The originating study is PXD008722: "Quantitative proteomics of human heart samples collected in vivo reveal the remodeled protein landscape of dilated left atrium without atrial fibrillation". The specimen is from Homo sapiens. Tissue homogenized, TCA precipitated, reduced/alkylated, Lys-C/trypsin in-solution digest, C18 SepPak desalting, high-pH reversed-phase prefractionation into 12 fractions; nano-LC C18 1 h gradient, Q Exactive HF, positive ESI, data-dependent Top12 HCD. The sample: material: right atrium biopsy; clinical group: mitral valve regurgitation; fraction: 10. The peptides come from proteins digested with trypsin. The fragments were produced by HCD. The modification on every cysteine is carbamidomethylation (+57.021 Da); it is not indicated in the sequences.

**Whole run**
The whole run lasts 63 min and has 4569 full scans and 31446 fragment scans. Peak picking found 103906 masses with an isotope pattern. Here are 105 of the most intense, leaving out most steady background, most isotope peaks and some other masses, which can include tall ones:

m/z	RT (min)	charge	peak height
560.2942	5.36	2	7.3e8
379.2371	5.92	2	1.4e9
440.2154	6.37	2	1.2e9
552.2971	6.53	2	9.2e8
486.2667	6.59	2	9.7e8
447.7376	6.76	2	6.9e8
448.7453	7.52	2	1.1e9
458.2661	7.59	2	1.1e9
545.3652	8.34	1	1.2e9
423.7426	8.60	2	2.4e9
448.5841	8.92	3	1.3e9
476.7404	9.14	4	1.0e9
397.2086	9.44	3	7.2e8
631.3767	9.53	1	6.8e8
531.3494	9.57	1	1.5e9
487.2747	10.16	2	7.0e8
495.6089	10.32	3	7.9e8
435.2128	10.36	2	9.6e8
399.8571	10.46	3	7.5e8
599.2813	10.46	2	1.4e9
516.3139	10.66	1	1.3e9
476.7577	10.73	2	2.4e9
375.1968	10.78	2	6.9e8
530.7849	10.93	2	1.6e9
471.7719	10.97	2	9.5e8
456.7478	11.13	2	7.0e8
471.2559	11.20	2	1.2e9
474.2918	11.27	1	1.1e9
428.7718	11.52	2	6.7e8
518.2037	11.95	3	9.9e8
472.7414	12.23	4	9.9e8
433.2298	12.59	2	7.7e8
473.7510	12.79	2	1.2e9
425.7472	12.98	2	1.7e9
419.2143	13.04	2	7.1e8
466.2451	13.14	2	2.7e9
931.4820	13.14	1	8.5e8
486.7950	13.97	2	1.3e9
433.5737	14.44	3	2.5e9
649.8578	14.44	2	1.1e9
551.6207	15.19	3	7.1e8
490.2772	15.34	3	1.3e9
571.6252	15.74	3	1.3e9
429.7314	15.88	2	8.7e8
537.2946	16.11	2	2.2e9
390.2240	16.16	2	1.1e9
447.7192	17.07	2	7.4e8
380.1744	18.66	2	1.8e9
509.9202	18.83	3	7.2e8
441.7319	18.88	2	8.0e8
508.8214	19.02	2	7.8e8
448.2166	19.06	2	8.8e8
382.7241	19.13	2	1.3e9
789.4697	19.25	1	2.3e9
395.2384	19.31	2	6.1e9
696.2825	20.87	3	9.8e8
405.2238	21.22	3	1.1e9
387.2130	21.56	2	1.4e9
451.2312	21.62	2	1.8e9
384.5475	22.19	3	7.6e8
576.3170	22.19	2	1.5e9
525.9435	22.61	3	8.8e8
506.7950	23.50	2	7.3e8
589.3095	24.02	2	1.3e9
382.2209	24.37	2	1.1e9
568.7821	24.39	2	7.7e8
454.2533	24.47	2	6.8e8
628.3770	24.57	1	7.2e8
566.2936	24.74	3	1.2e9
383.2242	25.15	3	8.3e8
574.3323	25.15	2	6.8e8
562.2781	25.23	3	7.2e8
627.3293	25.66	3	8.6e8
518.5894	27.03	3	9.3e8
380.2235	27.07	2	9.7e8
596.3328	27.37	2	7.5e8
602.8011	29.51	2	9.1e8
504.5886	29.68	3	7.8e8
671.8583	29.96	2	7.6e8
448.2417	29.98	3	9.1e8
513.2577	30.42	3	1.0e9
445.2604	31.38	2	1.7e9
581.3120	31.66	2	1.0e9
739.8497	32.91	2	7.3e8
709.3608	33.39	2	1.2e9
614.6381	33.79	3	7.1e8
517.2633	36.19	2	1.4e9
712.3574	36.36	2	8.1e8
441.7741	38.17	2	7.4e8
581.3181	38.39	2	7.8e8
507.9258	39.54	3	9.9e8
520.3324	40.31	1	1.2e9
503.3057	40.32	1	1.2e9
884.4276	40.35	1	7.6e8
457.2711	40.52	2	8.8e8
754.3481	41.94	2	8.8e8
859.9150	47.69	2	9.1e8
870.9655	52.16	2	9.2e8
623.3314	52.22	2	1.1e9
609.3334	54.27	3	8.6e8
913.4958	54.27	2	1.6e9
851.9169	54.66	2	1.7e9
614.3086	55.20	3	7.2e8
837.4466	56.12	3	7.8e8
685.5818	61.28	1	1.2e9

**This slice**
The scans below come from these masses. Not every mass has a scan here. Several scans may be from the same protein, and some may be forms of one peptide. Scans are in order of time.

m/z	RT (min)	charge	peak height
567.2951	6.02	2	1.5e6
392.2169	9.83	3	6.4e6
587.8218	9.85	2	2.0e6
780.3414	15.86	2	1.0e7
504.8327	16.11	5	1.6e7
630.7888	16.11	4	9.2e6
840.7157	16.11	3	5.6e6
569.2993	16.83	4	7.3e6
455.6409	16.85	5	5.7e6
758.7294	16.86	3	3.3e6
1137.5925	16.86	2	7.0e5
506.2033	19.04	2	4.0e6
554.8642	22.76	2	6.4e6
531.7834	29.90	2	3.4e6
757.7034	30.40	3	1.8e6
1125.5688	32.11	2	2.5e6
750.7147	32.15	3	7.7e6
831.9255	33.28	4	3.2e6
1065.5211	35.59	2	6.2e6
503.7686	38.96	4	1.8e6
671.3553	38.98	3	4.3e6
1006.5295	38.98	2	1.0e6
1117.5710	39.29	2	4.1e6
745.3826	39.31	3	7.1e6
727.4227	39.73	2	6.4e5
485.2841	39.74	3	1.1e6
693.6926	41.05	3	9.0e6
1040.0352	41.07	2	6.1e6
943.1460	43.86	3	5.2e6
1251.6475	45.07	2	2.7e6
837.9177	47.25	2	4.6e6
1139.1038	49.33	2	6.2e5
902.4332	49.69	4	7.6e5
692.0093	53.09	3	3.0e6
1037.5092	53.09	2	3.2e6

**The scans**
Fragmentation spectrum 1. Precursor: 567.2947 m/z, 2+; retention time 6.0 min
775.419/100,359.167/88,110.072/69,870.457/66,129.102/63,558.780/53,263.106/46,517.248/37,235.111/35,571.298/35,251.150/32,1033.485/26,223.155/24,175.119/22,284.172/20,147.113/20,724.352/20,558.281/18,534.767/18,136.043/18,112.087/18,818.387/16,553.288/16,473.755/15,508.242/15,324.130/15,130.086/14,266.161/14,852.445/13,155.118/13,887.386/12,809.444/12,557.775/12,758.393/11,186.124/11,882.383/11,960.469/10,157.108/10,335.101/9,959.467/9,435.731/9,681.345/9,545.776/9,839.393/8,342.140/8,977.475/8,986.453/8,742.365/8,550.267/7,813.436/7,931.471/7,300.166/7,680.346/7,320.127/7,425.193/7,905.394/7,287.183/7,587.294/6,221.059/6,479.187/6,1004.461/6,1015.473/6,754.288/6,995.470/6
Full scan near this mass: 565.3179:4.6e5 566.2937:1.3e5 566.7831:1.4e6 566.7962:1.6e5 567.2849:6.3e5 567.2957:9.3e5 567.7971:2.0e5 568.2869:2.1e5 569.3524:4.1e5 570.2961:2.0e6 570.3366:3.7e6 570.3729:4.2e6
Proposed peptide: RSDPNFKNR
How sure: likely
Alternatives: -
Assigned peaks:
imm. R-NH3	112.087
y1-H2O	157.108
y1	175.119
b3-NH3	342.140
b3	359.167
p-NH3 2+	558.780
y6-NH3	758.393
y6	775.419
a8	931.471
b8	959.467
b8 isotope	960.469
y8	977.475

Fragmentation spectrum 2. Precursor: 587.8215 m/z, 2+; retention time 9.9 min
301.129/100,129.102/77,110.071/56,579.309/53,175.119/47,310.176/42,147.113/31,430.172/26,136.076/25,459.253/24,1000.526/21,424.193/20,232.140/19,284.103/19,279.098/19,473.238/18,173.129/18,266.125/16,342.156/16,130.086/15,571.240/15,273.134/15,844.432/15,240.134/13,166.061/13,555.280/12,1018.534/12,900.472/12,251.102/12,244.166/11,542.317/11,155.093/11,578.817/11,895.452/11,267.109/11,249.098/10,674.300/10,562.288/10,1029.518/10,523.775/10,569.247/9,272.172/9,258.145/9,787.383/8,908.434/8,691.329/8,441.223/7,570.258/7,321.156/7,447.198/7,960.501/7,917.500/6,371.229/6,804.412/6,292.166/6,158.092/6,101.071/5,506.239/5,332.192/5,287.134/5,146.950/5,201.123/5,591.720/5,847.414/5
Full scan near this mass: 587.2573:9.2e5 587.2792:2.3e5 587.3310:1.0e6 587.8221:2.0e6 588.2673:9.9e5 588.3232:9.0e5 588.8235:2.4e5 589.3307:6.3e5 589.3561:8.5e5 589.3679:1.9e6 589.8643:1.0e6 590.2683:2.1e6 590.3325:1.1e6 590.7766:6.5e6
Proposed peptide: KELIECARR
How sure: confident
Alternatives: -
Assigned peaks:
y1-NH3	158.092
y1	175.119
b2-H2O	240.134
b2	258.145
y4-NH3 2+	273.134
b3	371.229
y7 2+	459.253
y8 2+	523.775
y4	562.288
p-H2O 2+	578.817
p-NH3 2+	579.309
y5-NH3	674.300
y5	691.329
y6-NH3	787.383
y6	804.412
y7-NH3	900.472
y7	917.500
b8	1000.526
y8-NH3	1029.518

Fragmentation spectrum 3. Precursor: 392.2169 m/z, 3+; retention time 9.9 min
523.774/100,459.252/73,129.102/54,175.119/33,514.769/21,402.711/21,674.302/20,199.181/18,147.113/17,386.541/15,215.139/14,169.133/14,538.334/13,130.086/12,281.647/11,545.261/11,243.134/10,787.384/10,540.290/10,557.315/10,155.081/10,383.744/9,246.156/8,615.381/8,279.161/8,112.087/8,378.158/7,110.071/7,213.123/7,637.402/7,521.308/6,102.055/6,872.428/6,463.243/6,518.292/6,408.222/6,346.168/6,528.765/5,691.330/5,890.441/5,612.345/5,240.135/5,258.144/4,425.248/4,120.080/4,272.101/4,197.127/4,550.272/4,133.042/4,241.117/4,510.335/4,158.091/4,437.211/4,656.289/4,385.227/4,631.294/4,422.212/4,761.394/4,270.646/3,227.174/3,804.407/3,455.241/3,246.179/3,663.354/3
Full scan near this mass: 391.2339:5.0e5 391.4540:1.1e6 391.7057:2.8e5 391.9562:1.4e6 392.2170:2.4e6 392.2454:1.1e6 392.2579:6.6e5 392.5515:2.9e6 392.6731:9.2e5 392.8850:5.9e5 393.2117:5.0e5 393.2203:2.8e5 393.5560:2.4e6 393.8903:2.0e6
Same neutral mass as scan 2, in a different charge state and at about the same time. Shared peaks include scan 2's b2, y1, y5, y6, y7 2+ and y8 2+.
Proposed peptide: KELIECARR
How sure: confident
Alternatives: -
Assigned peaks:
imm. E	102.055
imm. R-NH3	112.087
imm. C(cam)	133.042
y1-NH3	158.091
y1	175.119
internal LI-CO	199.181
internal EL-CO	215.139
internal LI	227.174
b2-H2O	240.135
b2-NH3	241.117
internal EL	243.134
b2	258.144
y4 2+	281.647
y5 2+	346.168
y3-NH3	385.227
p-NH3 3+	386.541
y6 2+	402.711
y7 2+	459.252
y8-H2O 2+	514.769
y8 2+	523.774
y4-NH3	545.261
y5-NH3	674.302
y5	691.330
y6-NH3	787.384
y6	804.407

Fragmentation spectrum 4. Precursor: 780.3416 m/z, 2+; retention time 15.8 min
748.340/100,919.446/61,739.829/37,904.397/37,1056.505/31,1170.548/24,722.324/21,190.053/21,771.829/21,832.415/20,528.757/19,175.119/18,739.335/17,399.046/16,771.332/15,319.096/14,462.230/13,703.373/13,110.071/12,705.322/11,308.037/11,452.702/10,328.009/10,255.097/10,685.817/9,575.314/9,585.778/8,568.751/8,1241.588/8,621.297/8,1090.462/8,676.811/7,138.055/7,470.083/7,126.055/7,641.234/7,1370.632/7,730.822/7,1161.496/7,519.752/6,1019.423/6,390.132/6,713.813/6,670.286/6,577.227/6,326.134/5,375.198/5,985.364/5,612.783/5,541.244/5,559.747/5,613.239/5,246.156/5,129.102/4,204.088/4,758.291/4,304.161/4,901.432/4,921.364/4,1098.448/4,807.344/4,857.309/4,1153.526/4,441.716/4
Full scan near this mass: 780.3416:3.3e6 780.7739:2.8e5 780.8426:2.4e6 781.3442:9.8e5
Proposed peptide: (ac)-M(ox)EANHSEQLSAER
How sure: confident
Alternatives: -
Assigned peaks:
imm. H	110.071
y1	175.119
b1	190.053
b2-CH4SO	255.097
y2	304.161
b2	319.096
b3-CH4SO	326.134
y3	375.198
b3	390.132
y4	462.230
y9-H2O 2+	519.752
y9 2+	528.757
y5	575.314
y10 2+	585.778
y11-NH3 2+	612.783
a5	613.239
y11 2+	621.297
b5	641.234
y12-H2O 2+	676.811
y12 2+	685.817
y6	703.373
p-CH4SO 2+	748.340
p-H2O 2+	771.332
p-NH3 2+	771.829
y7	832.415
b7	857.309
y8-H2O	901.432
y8	919.446
b8-CH4SO	921.364
b8	985.364
y9	1056.505
b9	1098.448
y10-NH3	1153.526
y10	1170.548
y11	1241.588
y12	1370.632

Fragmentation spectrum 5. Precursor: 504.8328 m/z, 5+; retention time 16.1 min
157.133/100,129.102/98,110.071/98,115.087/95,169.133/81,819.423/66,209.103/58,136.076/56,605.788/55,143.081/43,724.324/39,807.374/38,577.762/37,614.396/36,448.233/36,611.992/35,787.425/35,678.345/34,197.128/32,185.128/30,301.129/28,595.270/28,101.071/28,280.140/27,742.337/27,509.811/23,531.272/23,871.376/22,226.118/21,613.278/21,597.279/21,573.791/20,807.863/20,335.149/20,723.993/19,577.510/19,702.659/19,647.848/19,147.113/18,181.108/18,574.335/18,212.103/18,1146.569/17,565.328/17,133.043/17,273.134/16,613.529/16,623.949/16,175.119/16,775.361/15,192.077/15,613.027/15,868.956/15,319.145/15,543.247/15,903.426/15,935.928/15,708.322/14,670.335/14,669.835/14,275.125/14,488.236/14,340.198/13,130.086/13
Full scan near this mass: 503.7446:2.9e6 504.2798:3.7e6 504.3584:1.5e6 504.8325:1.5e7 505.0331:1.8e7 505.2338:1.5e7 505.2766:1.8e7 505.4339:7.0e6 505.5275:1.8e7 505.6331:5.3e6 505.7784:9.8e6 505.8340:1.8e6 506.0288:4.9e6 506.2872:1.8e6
Proposed peptide: AAAHHYGAQCDKPNKEFM(ox)LCR
How sure: confident
Alternatives: -
Assigned peaks:
imm. Q	101.071
imm. H	110.071
a2	115.087
imm. C(cam)	133.043
imm. Y	136.076
b2	143.081
y1	175.119
internal AAH	280.140
y2	335.149
internal KPN	340.198
y3	448.233
b5	488.236
y4-CH4SO	531.272
y9-CH4SO 2+	573.791
y4	595.270
y9-NH3 2+	597.279
y9 2+	605.788
y15 3+	623.949
y10 2+	669.835
y10 2+ isotope	670.335
b7	708.322
y17 3+	723.993
y17 3+ isotope	724.324
y5	742.337
y6	871.376
y9-CH4SO	1146.569

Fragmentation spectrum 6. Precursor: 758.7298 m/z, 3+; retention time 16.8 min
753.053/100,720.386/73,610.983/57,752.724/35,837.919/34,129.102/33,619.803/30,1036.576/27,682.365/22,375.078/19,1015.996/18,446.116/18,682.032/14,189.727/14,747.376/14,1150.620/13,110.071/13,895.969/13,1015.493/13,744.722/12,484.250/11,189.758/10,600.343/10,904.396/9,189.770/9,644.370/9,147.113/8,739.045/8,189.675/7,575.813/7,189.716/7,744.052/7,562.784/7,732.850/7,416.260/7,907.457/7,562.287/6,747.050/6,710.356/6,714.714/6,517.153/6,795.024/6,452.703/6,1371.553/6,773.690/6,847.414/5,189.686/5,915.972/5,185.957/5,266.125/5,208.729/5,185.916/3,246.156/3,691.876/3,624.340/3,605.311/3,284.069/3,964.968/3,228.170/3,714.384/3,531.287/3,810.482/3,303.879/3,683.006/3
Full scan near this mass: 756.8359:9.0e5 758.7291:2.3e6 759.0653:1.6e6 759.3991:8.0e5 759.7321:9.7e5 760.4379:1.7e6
Proposed peptide: VKTDRPLPENPYHSRPRPD
How sure: probable
Alternatives: -
Assigned peaks:
imm. H	110.071
b2	228.170
y4	484.250
y9 2+	562.784
b10 2+	575.813
b5	600.343
y10 2+	619.803
b11 2+	624.340
y17 3+	683.006
y6-NH3	710.356
y12 2+	732.850
p-H2O 3+	752.724
p-NH3 3+	753.053
b7	810.482
y14 2+	837.919
y7-NH3	847.414
b15 2+	895.969
y15-NH3 2+	907.457
y15 2+	915.972
y16-NH3 2+	964.968
y17-NH3 2+	1015.493
y17-NH3 2+ isotope	1015.996
b9	1036.576
b10	1150.620

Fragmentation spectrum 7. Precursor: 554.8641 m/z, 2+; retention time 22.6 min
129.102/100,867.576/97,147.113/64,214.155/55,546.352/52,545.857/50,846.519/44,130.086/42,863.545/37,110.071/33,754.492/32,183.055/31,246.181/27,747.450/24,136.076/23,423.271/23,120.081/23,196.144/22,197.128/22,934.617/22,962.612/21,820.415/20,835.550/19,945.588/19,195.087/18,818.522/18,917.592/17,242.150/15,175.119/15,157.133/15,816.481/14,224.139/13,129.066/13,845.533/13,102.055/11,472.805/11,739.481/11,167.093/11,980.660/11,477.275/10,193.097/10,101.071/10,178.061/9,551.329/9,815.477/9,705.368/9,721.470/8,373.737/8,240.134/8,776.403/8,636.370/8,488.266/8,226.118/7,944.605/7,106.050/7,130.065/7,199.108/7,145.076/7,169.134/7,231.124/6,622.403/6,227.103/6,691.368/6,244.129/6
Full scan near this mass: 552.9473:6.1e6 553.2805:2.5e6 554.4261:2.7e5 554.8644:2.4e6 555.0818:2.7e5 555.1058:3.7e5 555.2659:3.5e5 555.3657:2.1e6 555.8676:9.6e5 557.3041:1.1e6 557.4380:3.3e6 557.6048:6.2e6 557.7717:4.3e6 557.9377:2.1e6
Proposed peptide: QIIGRPVVVK
How sure: confident
Alternatives: -
Assigned peaks:
a1	101.071
y1-H2O	129.102
y1-NH3	130.086
y1	147.113
internal PV-CO	169.134
internal PV	197.128
a2	214.155
b2-H2O	224.139
b2	242.150
y2	246.181
b7-H2O 2+	373.737
b8-H2O 2+	423.271
b9-H2O 2+	472.805
p-H2O 2+	545.857
p-NH3 2+	546.352
b5-NH3	551.329
b7-NH3	747.450
y7	754.492
a8	835.550
b8-H2O	845.533
b8-NH3	846.519
b8	863.545
y8	867.576
a9	934.617
b9-H2O	944.605
b9-NH3	945.588
b9	962.612
y9	980.660

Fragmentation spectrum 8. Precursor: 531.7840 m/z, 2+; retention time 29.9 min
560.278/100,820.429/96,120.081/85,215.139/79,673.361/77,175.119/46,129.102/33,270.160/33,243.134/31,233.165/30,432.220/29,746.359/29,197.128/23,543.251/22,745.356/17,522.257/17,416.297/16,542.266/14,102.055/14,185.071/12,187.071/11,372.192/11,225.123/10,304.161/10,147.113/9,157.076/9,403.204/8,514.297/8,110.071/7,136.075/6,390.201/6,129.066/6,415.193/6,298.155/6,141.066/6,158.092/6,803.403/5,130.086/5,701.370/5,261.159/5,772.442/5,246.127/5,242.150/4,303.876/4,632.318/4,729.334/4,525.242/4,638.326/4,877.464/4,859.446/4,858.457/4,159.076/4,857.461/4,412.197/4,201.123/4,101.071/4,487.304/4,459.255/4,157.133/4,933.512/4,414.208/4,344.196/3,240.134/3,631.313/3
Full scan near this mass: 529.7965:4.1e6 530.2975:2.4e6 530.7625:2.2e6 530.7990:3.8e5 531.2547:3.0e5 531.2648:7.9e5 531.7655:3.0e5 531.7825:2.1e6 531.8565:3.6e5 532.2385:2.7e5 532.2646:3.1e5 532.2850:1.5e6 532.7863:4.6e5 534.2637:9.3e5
Proposed peptide: ELFIQQER
How sure: confident
Alternatives: -
Assigned peaks:
imm. Q	101.071
a1	102.055
imm. F	120.081
y1-NH3	158.092
y1	175.119
a2	215.139
b2-H2O	225.123
internal LF-CO	233.165
internal IQ	242.150
b2	243.134
internal LF	261.159
y2	304.161
b3-H2O	372.192
b3	390.201
y3-H2O	414.208
y3-NH3	415.193
y3	432.220
y4-H2O	542.266
y4-NH3	543.251
y4	560.278
y5	673.361
y6-NH3	803.403
y6	820.429
y7	933.512

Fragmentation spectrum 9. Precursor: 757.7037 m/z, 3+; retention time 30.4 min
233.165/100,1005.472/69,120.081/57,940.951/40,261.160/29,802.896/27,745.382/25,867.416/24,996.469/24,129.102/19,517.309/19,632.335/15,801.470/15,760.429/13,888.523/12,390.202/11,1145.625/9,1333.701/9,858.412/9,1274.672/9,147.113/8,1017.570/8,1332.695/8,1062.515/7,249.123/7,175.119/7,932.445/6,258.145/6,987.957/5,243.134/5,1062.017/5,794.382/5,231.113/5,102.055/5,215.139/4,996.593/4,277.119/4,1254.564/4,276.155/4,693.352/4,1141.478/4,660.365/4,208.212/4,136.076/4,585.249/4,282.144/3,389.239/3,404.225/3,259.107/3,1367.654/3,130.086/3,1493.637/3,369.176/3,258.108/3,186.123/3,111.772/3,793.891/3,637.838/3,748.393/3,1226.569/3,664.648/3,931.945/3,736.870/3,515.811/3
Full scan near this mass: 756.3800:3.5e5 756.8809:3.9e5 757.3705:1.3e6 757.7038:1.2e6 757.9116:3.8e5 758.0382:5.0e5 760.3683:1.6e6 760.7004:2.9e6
Proposed peptide: FIEFEDSQEQEKKDLQTR as its M+1 isotope
How sure: confident
Alternatives: -
Assigned peaks:
imm. E	102.055
imm. F	120.081
y1	175.119
internal IE-CO	215.139
a2	233.165
internal IE	243.134
internal EF-CO	249.123
internal QE	258.108
internal EK	258.145
internal EF-H2O	259.107
b2	261.160
internal EF	277.119
b3	390.202
y3	404.225
y4	517.309
y5	632.335
y10 2+	637.838
y11-NH3 2+	693.352
y12-NH3 2+	736.870
y12 2+	745.382
y6	760.429
y13-H2O 2+	793.891
y13-NH3 2+	794.382
y13 2+	802.896
y14-H2O 2+	858.412
y14 2+	867.416
y7	888.523
y15-H2O 2+	931.945
y15-NH3 2+	932.445
y15 2+	940.951
y16-H2O 2+	996.469
y16 2+	1005.472
y8	1017.570
y17 2+	1062.017
y17 2+ isotope	1062.515
y9	1145.625
y10	1274.672
b12-NH3	1493.637

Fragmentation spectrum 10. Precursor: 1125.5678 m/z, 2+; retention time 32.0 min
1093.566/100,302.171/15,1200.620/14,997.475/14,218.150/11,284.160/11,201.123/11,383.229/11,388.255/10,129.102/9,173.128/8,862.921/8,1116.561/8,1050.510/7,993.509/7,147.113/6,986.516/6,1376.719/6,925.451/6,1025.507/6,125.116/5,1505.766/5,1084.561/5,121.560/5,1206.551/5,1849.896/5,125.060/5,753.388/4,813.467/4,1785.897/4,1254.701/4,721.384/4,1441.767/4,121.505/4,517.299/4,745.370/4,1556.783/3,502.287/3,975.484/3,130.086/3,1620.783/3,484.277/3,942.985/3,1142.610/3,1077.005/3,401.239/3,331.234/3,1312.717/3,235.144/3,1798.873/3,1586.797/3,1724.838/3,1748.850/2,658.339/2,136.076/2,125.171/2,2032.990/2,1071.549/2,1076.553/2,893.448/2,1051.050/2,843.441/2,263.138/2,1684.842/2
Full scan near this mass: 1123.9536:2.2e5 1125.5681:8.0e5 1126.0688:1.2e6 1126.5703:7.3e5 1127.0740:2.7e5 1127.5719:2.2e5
Proposed peptide: SITVTQDEGIRPSTTM(ox)EGLAK
How sure: confident
Alternatives: -
Assigned peaks:
y1-H2O	129.102
y1-NH3	130.086
y1	147.113
a2	173.128
b2	201.123
y2	218.150
b3-H2O	284.160
b3	302.171
y3	331.234
b4-H2O	383.229
y4	388.255
b4	401.239
b5-H2O	484.277
b5	502.287
y5	517.299
y14-CH4SO 2+	721.384
b7	745.370
y14 2+	753.388
y17-CH4SO 2+	893.448
y17 2+	925.451
y10-CH4SO	986.516
y19-CH4SO 2+	993.509
y19 2+	1025.507
y10	1050.510
p-CH4SO 2+	1093.566
p-H2O 2+	1116.561
y11-CH4SO	1142.610
b11	1200.620
y13-CH4SO	1312.717
y13	1376.719
y14-CH4SO	1441.767
y14	1505.766
y15-CH4SO	1556.783
b15	1586.797
y15	1620.783
y16-CH4SO	1684.842
y16	1748.850
y17-CH4SO	1785.897
b17-CH4SO	1798.873
y17	1849.896
b19	2032.990

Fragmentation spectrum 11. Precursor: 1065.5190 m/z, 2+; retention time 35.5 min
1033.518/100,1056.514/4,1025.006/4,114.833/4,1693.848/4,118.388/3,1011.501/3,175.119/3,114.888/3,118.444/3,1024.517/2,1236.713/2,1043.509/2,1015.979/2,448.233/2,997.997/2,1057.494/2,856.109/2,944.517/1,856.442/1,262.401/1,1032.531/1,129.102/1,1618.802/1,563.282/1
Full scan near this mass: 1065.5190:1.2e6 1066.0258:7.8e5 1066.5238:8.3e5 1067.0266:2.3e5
Proposed peptide: LSVTATRENM(ox)AYTVECLR
How sure: possible
Alternatives: -
Assigned peaks:
y1	175.119
y3	448.233
y8	1011.501
p-CH4SO 2+	1033.518
p-H2O 2+	1056.514
b15-CH4SO	1618.802

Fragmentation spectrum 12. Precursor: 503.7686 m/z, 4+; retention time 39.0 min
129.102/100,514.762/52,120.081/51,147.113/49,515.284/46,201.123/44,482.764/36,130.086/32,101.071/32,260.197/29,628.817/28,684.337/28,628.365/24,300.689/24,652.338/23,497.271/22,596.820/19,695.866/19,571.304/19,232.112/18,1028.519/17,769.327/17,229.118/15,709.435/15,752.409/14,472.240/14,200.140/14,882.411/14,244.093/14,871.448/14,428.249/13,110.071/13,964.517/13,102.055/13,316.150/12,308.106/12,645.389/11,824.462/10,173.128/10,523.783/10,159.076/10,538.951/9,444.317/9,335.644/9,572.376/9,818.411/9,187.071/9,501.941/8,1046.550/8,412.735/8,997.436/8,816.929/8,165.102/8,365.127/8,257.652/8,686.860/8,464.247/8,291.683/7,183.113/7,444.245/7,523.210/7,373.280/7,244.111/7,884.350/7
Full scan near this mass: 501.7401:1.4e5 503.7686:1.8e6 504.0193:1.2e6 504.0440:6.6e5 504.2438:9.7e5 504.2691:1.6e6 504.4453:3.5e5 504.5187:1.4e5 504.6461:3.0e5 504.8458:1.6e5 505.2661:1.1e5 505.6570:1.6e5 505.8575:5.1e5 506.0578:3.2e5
Proposed peptide: AKLDSLQDIGM(ox)DHQALLK
How sure: confident
Alternatives: -
Assigned peaks:
imm. Q	101.071
imm. H	110.071
y1-H2O	129.102
y1-NH3	130.086
y1	147.113
internal SL-CO	173.128
b2-NH3	183.113
b2	200.140
internal SL	201.123
internal LD	229.118
internal QD	244.093
y2	260.197
internal LDS	316.150
y3	373.280
y7 2+	412.735
b4	428.249
internal KLDS	444.245
y4	444.317
y9-CH4SO 2+	482.764
b5-H2O	497.271
y9 2+	514.762
b5	515.284
y10 2+	571.304
y5	572.376
y11-CH4SO 2+	596.820
b6	628.365
y11 2+	628.817
y12-NH3 2+	684.337
y6	709.435
y7	824.462
b8	871.448
y9-CH4SO	964.517
y9	1028.519

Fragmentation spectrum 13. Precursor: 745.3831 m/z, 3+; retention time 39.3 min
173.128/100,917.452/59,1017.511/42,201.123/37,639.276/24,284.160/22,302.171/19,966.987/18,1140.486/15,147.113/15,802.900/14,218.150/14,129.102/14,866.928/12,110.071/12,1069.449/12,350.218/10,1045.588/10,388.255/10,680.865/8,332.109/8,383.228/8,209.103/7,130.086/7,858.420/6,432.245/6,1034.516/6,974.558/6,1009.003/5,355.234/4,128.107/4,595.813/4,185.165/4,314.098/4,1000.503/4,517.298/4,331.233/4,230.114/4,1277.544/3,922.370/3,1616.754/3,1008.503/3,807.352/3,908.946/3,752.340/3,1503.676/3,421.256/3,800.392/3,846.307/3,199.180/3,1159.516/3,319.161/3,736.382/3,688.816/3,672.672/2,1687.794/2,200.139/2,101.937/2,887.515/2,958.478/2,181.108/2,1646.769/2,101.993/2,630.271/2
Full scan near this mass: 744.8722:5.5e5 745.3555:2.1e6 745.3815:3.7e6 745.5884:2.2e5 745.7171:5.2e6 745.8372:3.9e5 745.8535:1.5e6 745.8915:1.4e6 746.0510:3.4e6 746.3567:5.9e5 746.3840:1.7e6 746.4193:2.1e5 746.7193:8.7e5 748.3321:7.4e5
Relative to scan 10, the neutral mass is about 15.99 Da lighter. The peaks in common include scan 10's b2, b3, y1, y2, y3, y4 and y5. Shifted by that mass, divided by the ion's charge: that scan's y10 to 1034.516, y17 2+ to 917.452, y19 2+ to 1017.511.
Proposed peptide: SITVTQDEGIRPSTTMEGLAK
How sure: confident
Alternatives: -
Assigned peaks:
y1-H2O	129.102
y1-NH3	130.086
y1	147.113
a2	173.128
y2-H2O	200.139
b2	201.123
y2	218.150
internal TQ	230.114
b3-H2O	284.160
b3	302.171
y3	331.233
b4-H2O	383.228
y4	388.255
y5	517.298
y11 2+	595.813
y13 2+	680.865
y14-H2O 2+	736.382
y15 2+	802.900
y16-NH3 2+	858.420
y16 2+	866.928
y17-NH3 2+	908.946
y17 2+	917.452
y18-NH3 2+	958.478
y18 2+	966.987
y19-H2O 2+	1008.503
b19 2+	1009.003
y19 2+	1017.511
y10	1034.516

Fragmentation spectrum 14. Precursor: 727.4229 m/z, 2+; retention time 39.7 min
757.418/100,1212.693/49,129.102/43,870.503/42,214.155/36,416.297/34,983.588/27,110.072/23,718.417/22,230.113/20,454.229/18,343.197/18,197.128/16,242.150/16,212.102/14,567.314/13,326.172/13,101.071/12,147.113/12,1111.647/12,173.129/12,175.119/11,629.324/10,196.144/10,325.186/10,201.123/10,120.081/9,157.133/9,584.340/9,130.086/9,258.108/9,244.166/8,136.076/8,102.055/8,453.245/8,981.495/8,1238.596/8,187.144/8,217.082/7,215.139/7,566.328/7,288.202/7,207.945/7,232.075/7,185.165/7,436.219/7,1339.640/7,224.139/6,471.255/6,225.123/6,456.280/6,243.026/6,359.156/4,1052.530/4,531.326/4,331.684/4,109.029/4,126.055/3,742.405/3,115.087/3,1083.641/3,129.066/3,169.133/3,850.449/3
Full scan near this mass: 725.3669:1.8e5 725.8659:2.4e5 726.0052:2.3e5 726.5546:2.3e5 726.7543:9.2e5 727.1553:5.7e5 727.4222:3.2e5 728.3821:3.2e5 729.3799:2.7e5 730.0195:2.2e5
Proposed peptide: QITQLLPEDLRK
How sure: confident
Alternatives: -
Assigned peaks:
a1	101.071
imm. E	102.055
y1-H2O	129.102
y1-NH3	130.086
y1	147.113
internal IT-CO	187.144
internal IT-H2O	197.128
internal TQ-H2O	212.102
a2	214.155
internal IT	215.139
b2-H2O	224.139
b2-NH3	225.123
internal TQ	230.113
b2	242.150
b3-H2O	325.186
b3-NH3	326.172
b3	343.197
y3	416.297
b4-H2O	453.245
b4-NH3	454.229
internal ITQL	456.280
b4	471.255
y4	531.326
b5-H2O	566.328
b5-NH3	567.314
b5	584.340
p-H2O 2+	718.417
y6	757.418
y7	870.503
y8	983.588
y9	1111.647
y10	1212.693

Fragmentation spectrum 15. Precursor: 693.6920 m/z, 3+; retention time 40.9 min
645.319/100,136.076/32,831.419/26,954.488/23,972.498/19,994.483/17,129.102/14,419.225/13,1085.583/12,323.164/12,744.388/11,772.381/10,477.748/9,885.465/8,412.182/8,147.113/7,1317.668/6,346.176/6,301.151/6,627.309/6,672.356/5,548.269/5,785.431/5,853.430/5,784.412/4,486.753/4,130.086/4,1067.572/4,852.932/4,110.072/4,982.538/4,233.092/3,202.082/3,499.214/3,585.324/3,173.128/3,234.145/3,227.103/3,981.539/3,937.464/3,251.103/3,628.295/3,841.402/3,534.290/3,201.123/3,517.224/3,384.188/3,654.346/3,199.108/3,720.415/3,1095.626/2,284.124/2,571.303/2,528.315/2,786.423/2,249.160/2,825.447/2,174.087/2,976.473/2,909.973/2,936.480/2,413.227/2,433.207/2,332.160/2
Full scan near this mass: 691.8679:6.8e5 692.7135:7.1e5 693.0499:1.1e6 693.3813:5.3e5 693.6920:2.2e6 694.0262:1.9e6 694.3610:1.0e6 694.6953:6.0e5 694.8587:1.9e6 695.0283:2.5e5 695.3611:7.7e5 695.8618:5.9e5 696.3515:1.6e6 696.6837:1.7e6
Proposed peptide: NSVKVDELSLYSVPEGQSK
How sure: confident
Alternatives: -
Assigned peaks:
y1-H2O	129.102
y1-NH3	130.086
imm. Y	136.076
y1	147.113
internal LS-CO	173.128
a2	174.087
internal PE-CO	199.108
internal LS	201.123
b2	202.082
internal PE	227.103
internal YS-H2O	233.092
y2	234.145
internal YS	251.103
b3-NH3	284.124
b3	301.151
y6 2+	323.164
internal PEGQ	412.182
y4	419.225
b9-H2O 2+	477.748
b9 2+	486.753
internal PEGQS	499.214
b5	528.315
b10-H2O 2+	534.290
y5	548.269
y6-H2O	627.309
y6-NH3	628.295
y6	645.319
y12 2+	654.346
y7	744.388
b7	772.381
y8	831.419
b8	885.465
b9-H2O	954.488
b9	972.498
y9-H2O	976.473
y9	994.483
b10-H2O	1067.572
b10	1085.583
b12-H2O	1317.668

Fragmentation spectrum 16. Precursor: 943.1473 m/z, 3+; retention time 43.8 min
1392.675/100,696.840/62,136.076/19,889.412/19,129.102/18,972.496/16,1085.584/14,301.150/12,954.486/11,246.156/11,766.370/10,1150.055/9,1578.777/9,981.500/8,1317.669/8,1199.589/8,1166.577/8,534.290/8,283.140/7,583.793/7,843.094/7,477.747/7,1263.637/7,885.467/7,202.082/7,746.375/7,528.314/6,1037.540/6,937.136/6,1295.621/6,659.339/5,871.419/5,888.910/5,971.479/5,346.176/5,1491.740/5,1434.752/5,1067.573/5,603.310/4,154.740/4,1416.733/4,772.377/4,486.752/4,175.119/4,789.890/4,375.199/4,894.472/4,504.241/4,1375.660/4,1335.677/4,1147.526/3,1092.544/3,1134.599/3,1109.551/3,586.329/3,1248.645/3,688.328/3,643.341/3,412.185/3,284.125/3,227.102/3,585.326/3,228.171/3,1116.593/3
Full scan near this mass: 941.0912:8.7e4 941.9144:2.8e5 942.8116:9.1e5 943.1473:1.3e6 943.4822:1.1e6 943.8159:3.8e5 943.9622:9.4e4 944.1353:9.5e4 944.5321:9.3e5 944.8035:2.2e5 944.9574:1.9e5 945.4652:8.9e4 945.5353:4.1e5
Proposed peptide: NSVKVDELSLYSVPEGQSKYVEEAR as its M+1 isotope
How sure: confident
Alternatives: -
Assigned peaks:
imm. Y	136.076
y1	175.119
b2	202.082
internal PE	227.102
internal VK	228.171
y2	246.156
b3-H2O	283.140
b3-NH3	284.125
b3	301.150
y3	375.199
internal PEGQ	412.185
b9-H2O 2+	477.747
b9 2+	486.752
y4	504.241
b5	528.314
b10-H2O 2+	534.290
y10 2+	583.793
y5	603.310
b6	643.341
b12-H2O 2+	659.339
y12-NH3 2+	688.328
y12 2+	696.840
y13 2+	746.375
y6	766.370
b7	772.377
y14 2+	789.890
y15 2+	871.419
b8	885.467
y7	894.472
p-NH3 3+	937.136
b9-H2O	954.486
y17 2+	971.479
b9	972.496
y8	981.500
b10-H2O	1067.573
b10	1085.584
y19 2+	1092.544
y9	1109.551
y20 2+	1150.055
y10	1166.577
y21 2+	1199.589
b11	1248.645
y22 2+	1263.637
y11	1295.621
b12-H2O	1317.669
b12	1335.677
y12	1392.675
b13-H2O	1416.733
b13	1434.752
y13	1491.740
y14	1578.777

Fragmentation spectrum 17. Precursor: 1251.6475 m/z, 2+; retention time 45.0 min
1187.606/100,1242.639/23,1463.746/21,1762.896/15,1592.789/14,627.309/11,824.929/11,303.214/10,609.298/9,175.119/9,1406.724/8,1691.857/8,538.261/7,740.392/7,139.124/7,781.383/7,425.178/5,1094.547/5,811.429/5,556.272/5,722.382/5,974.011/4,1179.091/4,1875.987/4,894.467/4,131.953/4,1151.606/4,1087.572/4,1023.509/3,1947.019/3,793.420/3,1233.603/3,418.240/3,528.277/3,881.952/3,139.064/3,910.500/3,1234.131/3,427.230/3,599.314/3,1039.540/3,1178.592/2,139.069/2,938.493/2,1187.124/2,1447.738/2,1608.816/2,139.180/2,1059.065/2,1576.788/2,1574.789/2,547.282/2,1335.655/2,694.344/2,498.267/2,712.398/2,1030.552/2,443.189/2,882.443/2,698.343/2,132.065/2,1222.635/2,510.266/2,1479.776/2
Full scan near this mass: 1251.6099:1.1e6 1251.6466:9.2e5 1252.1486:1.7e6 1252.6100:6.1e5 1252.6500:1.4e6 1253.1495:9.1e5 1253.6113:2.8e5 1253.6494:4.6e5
Proposed peptide: EAGAGGLAIAVEGPSKAEISFEDRK
How sure: confident
Alternatives: -
Assigned peaks:
y2	303.214
y3	418.240
b6-H2O	425.178
b6	443.189
a7	528.277
b7-H2O	538.261
y4	547.282
b7	556.272
a8	599.314
b8-H2O	609.298
b8	627.309
y5	694.344
a9	712.398
b9-H2O	722.382
b9	740.392
y6	781.383
b10-H2O	793.420
b10	811.429
y16 2+	881.952
y7	894.467
b11	910.500
y17 2+	938.493
y18 2+	974.011
y8	1023.509
y19 2+	1030.552
b12	1039.540
y20 2+	1059.065
y21 2+	1087.572
y9	1094.547
y23 2+	1151.606
b24 2+	1178.592
b24 2+ isotope	1179.091
y24 2+	1187.124
y10	1222.635
p-H2O 2+	1242.639
y12	1406.724
y13	1463.746
b17	1479.776
y14-H2O	1574.789
y14	1592.789
b18	1608.816
y15	1691.857
y16	1762.896
y17	1875.987
y18	1947.019

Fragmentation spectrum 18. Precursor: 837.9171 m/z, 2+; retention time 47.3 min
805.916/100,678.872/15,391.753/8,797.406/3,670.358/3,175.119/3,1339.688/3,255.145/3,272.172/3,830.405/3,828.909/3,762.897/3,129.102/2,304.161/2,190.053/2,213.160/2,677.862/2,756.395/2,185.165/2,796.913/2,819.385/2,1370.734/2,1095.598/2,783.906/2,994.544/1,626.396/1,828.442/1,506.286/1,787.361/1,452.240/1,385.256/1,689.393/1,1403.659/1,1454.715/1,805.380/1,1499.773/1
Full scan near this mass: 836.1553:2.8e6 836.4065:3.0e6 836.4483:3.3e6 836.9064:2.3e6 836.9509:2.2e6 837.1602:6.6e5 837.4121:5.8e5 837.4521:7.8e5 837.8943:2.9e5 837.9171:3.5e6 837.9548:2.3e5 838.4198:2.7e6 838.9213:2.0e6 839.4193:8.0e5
Proposed peptide: (ac)-M(ox)EPFTNDRLQLPR
How sure: confident
Alternatives: -
Assigned peaks:
y1	175.119
b1	190.053
y2-NH3	255.145
y2	272.172
y3	385.256
y6 2+	391.753
y8 2+	506.286
y5	626.396
y11-NH3 2+	670.358
y11 2+	678.872
p-CH4SO 2+	805.916
p-H2O 2+	828.909
y8-NH3	994.544
y9-NH3	1095.598
b11	1403.659

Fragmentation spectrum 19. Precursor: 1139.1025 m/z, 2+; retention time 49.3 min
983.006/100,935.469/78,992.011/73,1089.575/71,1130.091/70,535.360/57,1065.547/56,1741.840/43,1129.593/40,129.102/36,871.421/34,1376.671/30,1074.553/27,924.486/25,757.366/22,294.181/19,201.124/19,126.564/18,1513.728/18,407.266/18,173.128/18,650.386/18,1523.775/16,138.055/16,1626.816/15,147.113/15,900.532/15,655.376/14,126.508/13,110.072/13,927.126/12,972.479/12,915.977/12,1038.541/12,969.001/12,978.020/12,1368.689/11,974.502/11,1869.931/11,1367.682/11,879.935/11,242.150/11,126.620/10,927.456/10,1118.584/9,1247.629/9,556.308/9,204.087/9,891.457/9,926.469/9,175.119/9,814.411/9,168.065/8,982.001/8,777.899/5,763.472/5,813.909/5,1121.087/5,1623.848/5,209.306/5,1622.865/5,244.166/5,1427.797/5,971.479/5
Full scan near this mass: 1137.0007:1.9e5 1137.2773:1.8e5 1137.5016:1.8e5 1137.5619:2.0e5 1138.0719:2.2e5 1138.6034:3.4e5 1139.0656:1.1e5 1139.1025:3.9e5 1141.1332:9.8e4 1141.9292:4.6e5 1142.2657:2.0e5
Proposed peptide: SIIDQYELREEHLDKIFK as its M+1 isotope
How sure: confident
Alternatives: -
Assigned peaks:
imm. H	110.072
y1-H2O	129.102
y1	147.113
a2	173.128
b2	201.124
y2	294.181
y3	407.266
y4	535.360
y5	650.386
b12 2+	757.366
y6	763.472
b13 2+	813.909
b13 2+ isotope	814.411
b14 2+	871.421
y7	900.532
y14-NH3 2+	915.977
y14 2+	924.486
b15-H2O 2+	926.469
b15 2+	935.469
y15 2+	982.001
b16-H2O 2+	983.006
b16 2+	992.011
y16 2+	1038.541
b17 2+	1065.547
b9	1118.584
p-H2O 2+	1129.593
p-NH3 2+	1130.091
b10	1247.629
b11	1376.671
y11	1427.797
b12	1513.728
b13	1626.816
b14	1741.840
b15	1869.931

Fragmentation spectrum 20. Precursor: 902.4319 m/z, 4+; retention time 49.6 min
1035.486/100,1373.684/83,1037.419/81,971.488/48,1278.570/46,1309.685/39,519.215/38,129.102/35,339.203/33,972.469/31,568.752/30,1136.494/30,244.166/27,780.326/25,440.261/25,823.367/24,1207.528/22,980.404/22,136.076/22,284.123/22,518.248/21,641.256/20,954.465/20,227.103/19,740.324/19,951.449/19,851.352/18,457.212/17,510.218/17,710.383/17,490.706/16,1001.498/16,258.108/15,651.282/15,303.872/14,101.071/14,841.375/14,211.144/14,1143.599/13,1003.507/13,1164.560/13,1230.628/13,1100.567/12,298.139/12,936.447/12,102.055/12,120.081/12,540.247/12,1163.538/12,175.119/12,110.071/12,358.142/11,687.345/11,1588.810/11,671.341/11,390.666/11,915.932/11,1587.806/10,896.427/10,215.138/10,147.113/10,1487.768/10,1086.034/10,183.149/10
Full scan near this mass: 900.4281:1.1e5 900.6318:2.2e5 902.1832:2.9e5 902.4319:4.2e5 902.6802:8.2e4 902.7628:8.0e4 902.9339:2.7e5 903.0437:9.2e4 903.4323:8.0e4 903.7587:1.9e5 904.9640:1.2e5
Proposed peptide: HQQEQEAEGVAAPADPEMVTLPLQPSSTM(ox)GQVGR as its M+2 isotope
How sure: probable
Alternatives: -
Assigned peaks:
imm. Q	101.071
imm. E	102.055
imm. H	110.071
y1	175.119
internal LP-CO	183.149
internal LP	211.144
internal TL	215.138
internal PE	227.103
internal QE	258.108
internal PAD	284.123
internal PLQ	339.203
internal PEM	358.142
b6 2+	390.666
internal PEMV	457.212
b8 2+	490.706
internal PADPE	510.218
y10 2+	518.248
b9 2+	519.215
b10 2+	568.752
internal PADPEM	641.256
b5	651.282
internal PEMVTL	671.341
y13 2+	687.345
b6	780.326
a7	823.367
b7	851.352
y10-CH4SO	971.488
b8	980.404
y10	1035.486
b9	1037.419
b10	1136.494
y11	1163.538
b11	1207.528
b12	1278.570
y13-CH4SO	1309.685
y13	1373.684
y15	1587.806
y15 isotope	1588.810

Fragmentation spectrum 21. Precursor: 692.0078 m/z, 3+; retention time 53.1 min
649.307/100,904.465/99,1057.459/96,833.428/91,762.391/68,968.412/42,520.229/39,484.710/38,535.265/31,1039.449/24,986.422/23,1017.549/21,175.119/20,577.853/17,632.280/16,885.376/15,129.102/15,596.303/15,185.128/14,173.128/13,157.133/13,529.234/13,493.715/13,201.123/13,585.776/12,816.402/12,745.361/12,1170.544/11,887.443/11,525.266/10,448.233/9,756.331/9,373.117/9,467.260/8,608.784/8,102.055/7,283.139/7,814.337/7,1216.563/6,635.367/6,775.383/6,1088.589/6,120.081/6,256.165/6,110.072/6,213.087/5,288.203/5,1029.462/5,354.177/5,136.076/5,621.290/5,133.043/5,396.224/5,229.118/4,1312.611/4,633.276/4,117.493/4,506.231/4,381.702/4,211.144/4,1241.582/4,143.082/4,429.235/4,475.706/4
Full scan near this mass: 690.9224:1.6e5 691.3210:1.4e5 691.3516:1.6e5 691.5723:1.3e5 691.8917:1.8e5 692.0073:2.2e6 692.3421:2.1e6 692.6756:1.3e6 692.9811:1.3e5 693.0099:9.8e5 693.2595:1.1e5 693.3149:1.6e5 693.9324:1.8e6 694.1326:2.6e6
Proposed peptide: APGQLECETAIAALNSCLR
How sure: probable
Alternatives: -
Assigned peaks:
imm. E	102.055
imm. C(cam)	133.043
internal AA	143.082
internal AI-CO	157.133
y1	175.119
internal AI	185.128
internal AIA	256.165
internal PGQ	283.139
y2	288.203
b4	354.177
y6 2+	381.702
internal PGQL	396.224
y3	448.233
b5	467.260
internal PGQLE	525.266
y4	535.265
b6	596.303
y5-NH3	632.280
y5	649.307
y6-NH3	745.361
b7	756.331
y6	762.391
y7-NH3	816.402
y7	833.428
b8	885.376
y8-NH3	887.443
y8	904.465
b9-H2O	968.412
b9	986.422
y9	1017.549
a10	1029.462
b10-H2O	1039.449
b10	1057.459
y10	1088.589
b11	1170.544
b12	1241.582
b13	1312.611

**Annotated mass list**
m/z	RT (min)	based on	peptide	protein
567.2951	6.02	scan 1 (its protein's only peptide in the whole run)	RSDPNFKNR (uncertain)	TOMM20, if the peptide is right (rests on one peptide)
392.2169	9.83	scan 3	KELIECARR	TLN1
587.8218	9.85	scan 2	KELIECARR	TLN1
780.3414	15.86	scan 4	(ac)-M(ox)EANHSEQLSAER	TXLNB
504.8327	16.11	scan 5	AAAHHYGAQCDKPNKEFM(ox)LCR	NDUFA8
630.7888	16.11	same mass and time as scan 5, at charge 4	AAAHHYGAQCDKPNKEFM(ox)LCR	NDUFA8
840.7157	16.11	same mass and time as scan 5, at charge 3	AAAHHYGAQCDKPNKEFM(ox)LCR	NDUFA8
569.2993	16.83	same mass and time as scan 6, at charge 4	VKTDRPLPENPYHSRPRPD	NDUFA8
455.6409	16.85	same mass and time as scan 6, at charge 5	VKTDRPLPENPYHSRPRPD	NDUFA8
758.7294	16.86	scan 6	VKTDRPLPENPYHSRPRPD	NDUFA8
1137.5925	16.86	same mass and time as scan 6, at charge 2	VKTDRPLPENPYHSRPRPD	NDUFA8
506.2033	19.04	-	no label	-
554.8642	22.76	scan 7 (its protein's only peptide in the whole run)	QIIGRPVVVK	LSM6 (rests on one peptide)
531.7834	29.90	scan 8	ELFIQQER	LNPEP
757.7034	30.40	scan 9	FIEFEDSQEQEKKDLQTR as its M+1 isotope	SPAG9
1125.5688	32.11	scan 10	SITVTQDEGIRPSTTM(ox)EGLAK	ACAA1
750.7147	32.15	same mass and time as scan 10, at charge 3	SITVTQDEGIRPSTTM(ox)EGLAK	ACAA1
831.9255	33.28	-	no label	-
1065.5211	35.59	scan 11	LSVTATRENM(ox)AYTVECLR (uncertain)	UQCRC2, if the peptide is right
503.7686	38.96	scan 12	AKLDSLQDIGM(ox)DHQALLK	NUCB2
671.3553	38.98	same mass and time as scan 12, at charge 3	AKLDSLQDIGM(ox)DHQALLK	NUCB2
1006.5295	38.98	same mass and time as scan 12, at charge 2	AKLDSLQDIGM(ox)DHQALLK	NUCB2
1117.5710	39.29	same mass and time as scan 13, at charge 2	SITVTQDEGIRPSTTMEGLAK	ACAA1
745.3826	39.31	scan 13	SITVTQDEGIRPSTTMEGLAK	ACAA1
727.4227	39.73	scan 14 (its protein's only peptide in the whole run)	QITQLLPEDLRK	HDDC2 (rests on one peptide)
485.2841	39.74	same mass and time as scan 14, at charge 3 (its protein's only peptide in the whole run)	QITQLLPEDLRK	HDDC2 (rests on one peptide)
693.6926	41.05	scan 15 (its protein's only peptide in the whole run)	NSVKVDELSLYSVPEGQSK	APOO (rests on one peptide)
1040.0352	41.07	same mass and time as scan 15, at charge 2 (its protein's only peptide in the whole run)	NSVKVDELSLYSVPEGQSK	APOO (rests on one peptide)
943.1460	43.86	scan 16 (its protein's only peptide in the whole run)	NSVKVDELSLYSVPEGQSKYVEEAR as its M+1 isotope	APOO (rests on one peptide)
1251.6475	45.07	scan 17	EAGAGGLAIAVEGPSKAEISFEDRK	FLNA
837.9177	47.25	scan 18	(ac)-M(ox)EPFTNDRLQLPR	LNPEP
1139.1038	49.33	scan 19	SIIDQYELREEHLDKIFK as its M+1 isotope	TXLNB
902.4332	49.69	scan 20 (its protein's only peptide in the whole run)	HQQEQEAEGVAAPADPEMVTLPLQPSSTM(ox)GQVGR as its M+2 isotope	BAK1 (rests on one peptide)
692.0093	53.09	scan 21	APGQLECETAIAALNSCLR	TLN1
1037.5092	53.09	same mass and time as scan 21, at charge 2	APGQLECETAIAALNSCLR	TLN1

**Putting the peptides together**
- Scans 2, 3 and 21: 2 peptides of Talin-1 (TLN1, Q9Y490). These scans cover residues 1655-1673 and 1948-1956 of its 2541 residues.
- Scans 4 and 19: 2 peptides of Beta-taxilin (TXLNB, Q8N3L3). These scans cover residues 1-13 and 284-301 of its 684 residues.
- Scans 5 and 6: 2 peptides of NADH dehydrogenase [ubiquinone] 1 alpha subcomplex subunit 8 (NDUFA8, P51970). These scans cover residues 27-47 and 131-149 of its 172 residues.
- Scans 8 and 18: 2 peptides of Leucyl-cystinyl aminopeptidase (LNPEP, Q9UIQ6). These scans cover residues 1-13 and 627-634 of its 1025 residues.
- Scans 15 and 16: 2 peptides of MICOS complex subunit MIC26 (APOO, Q9BUR5). These scans cover residues 33-57 of its 198 residues.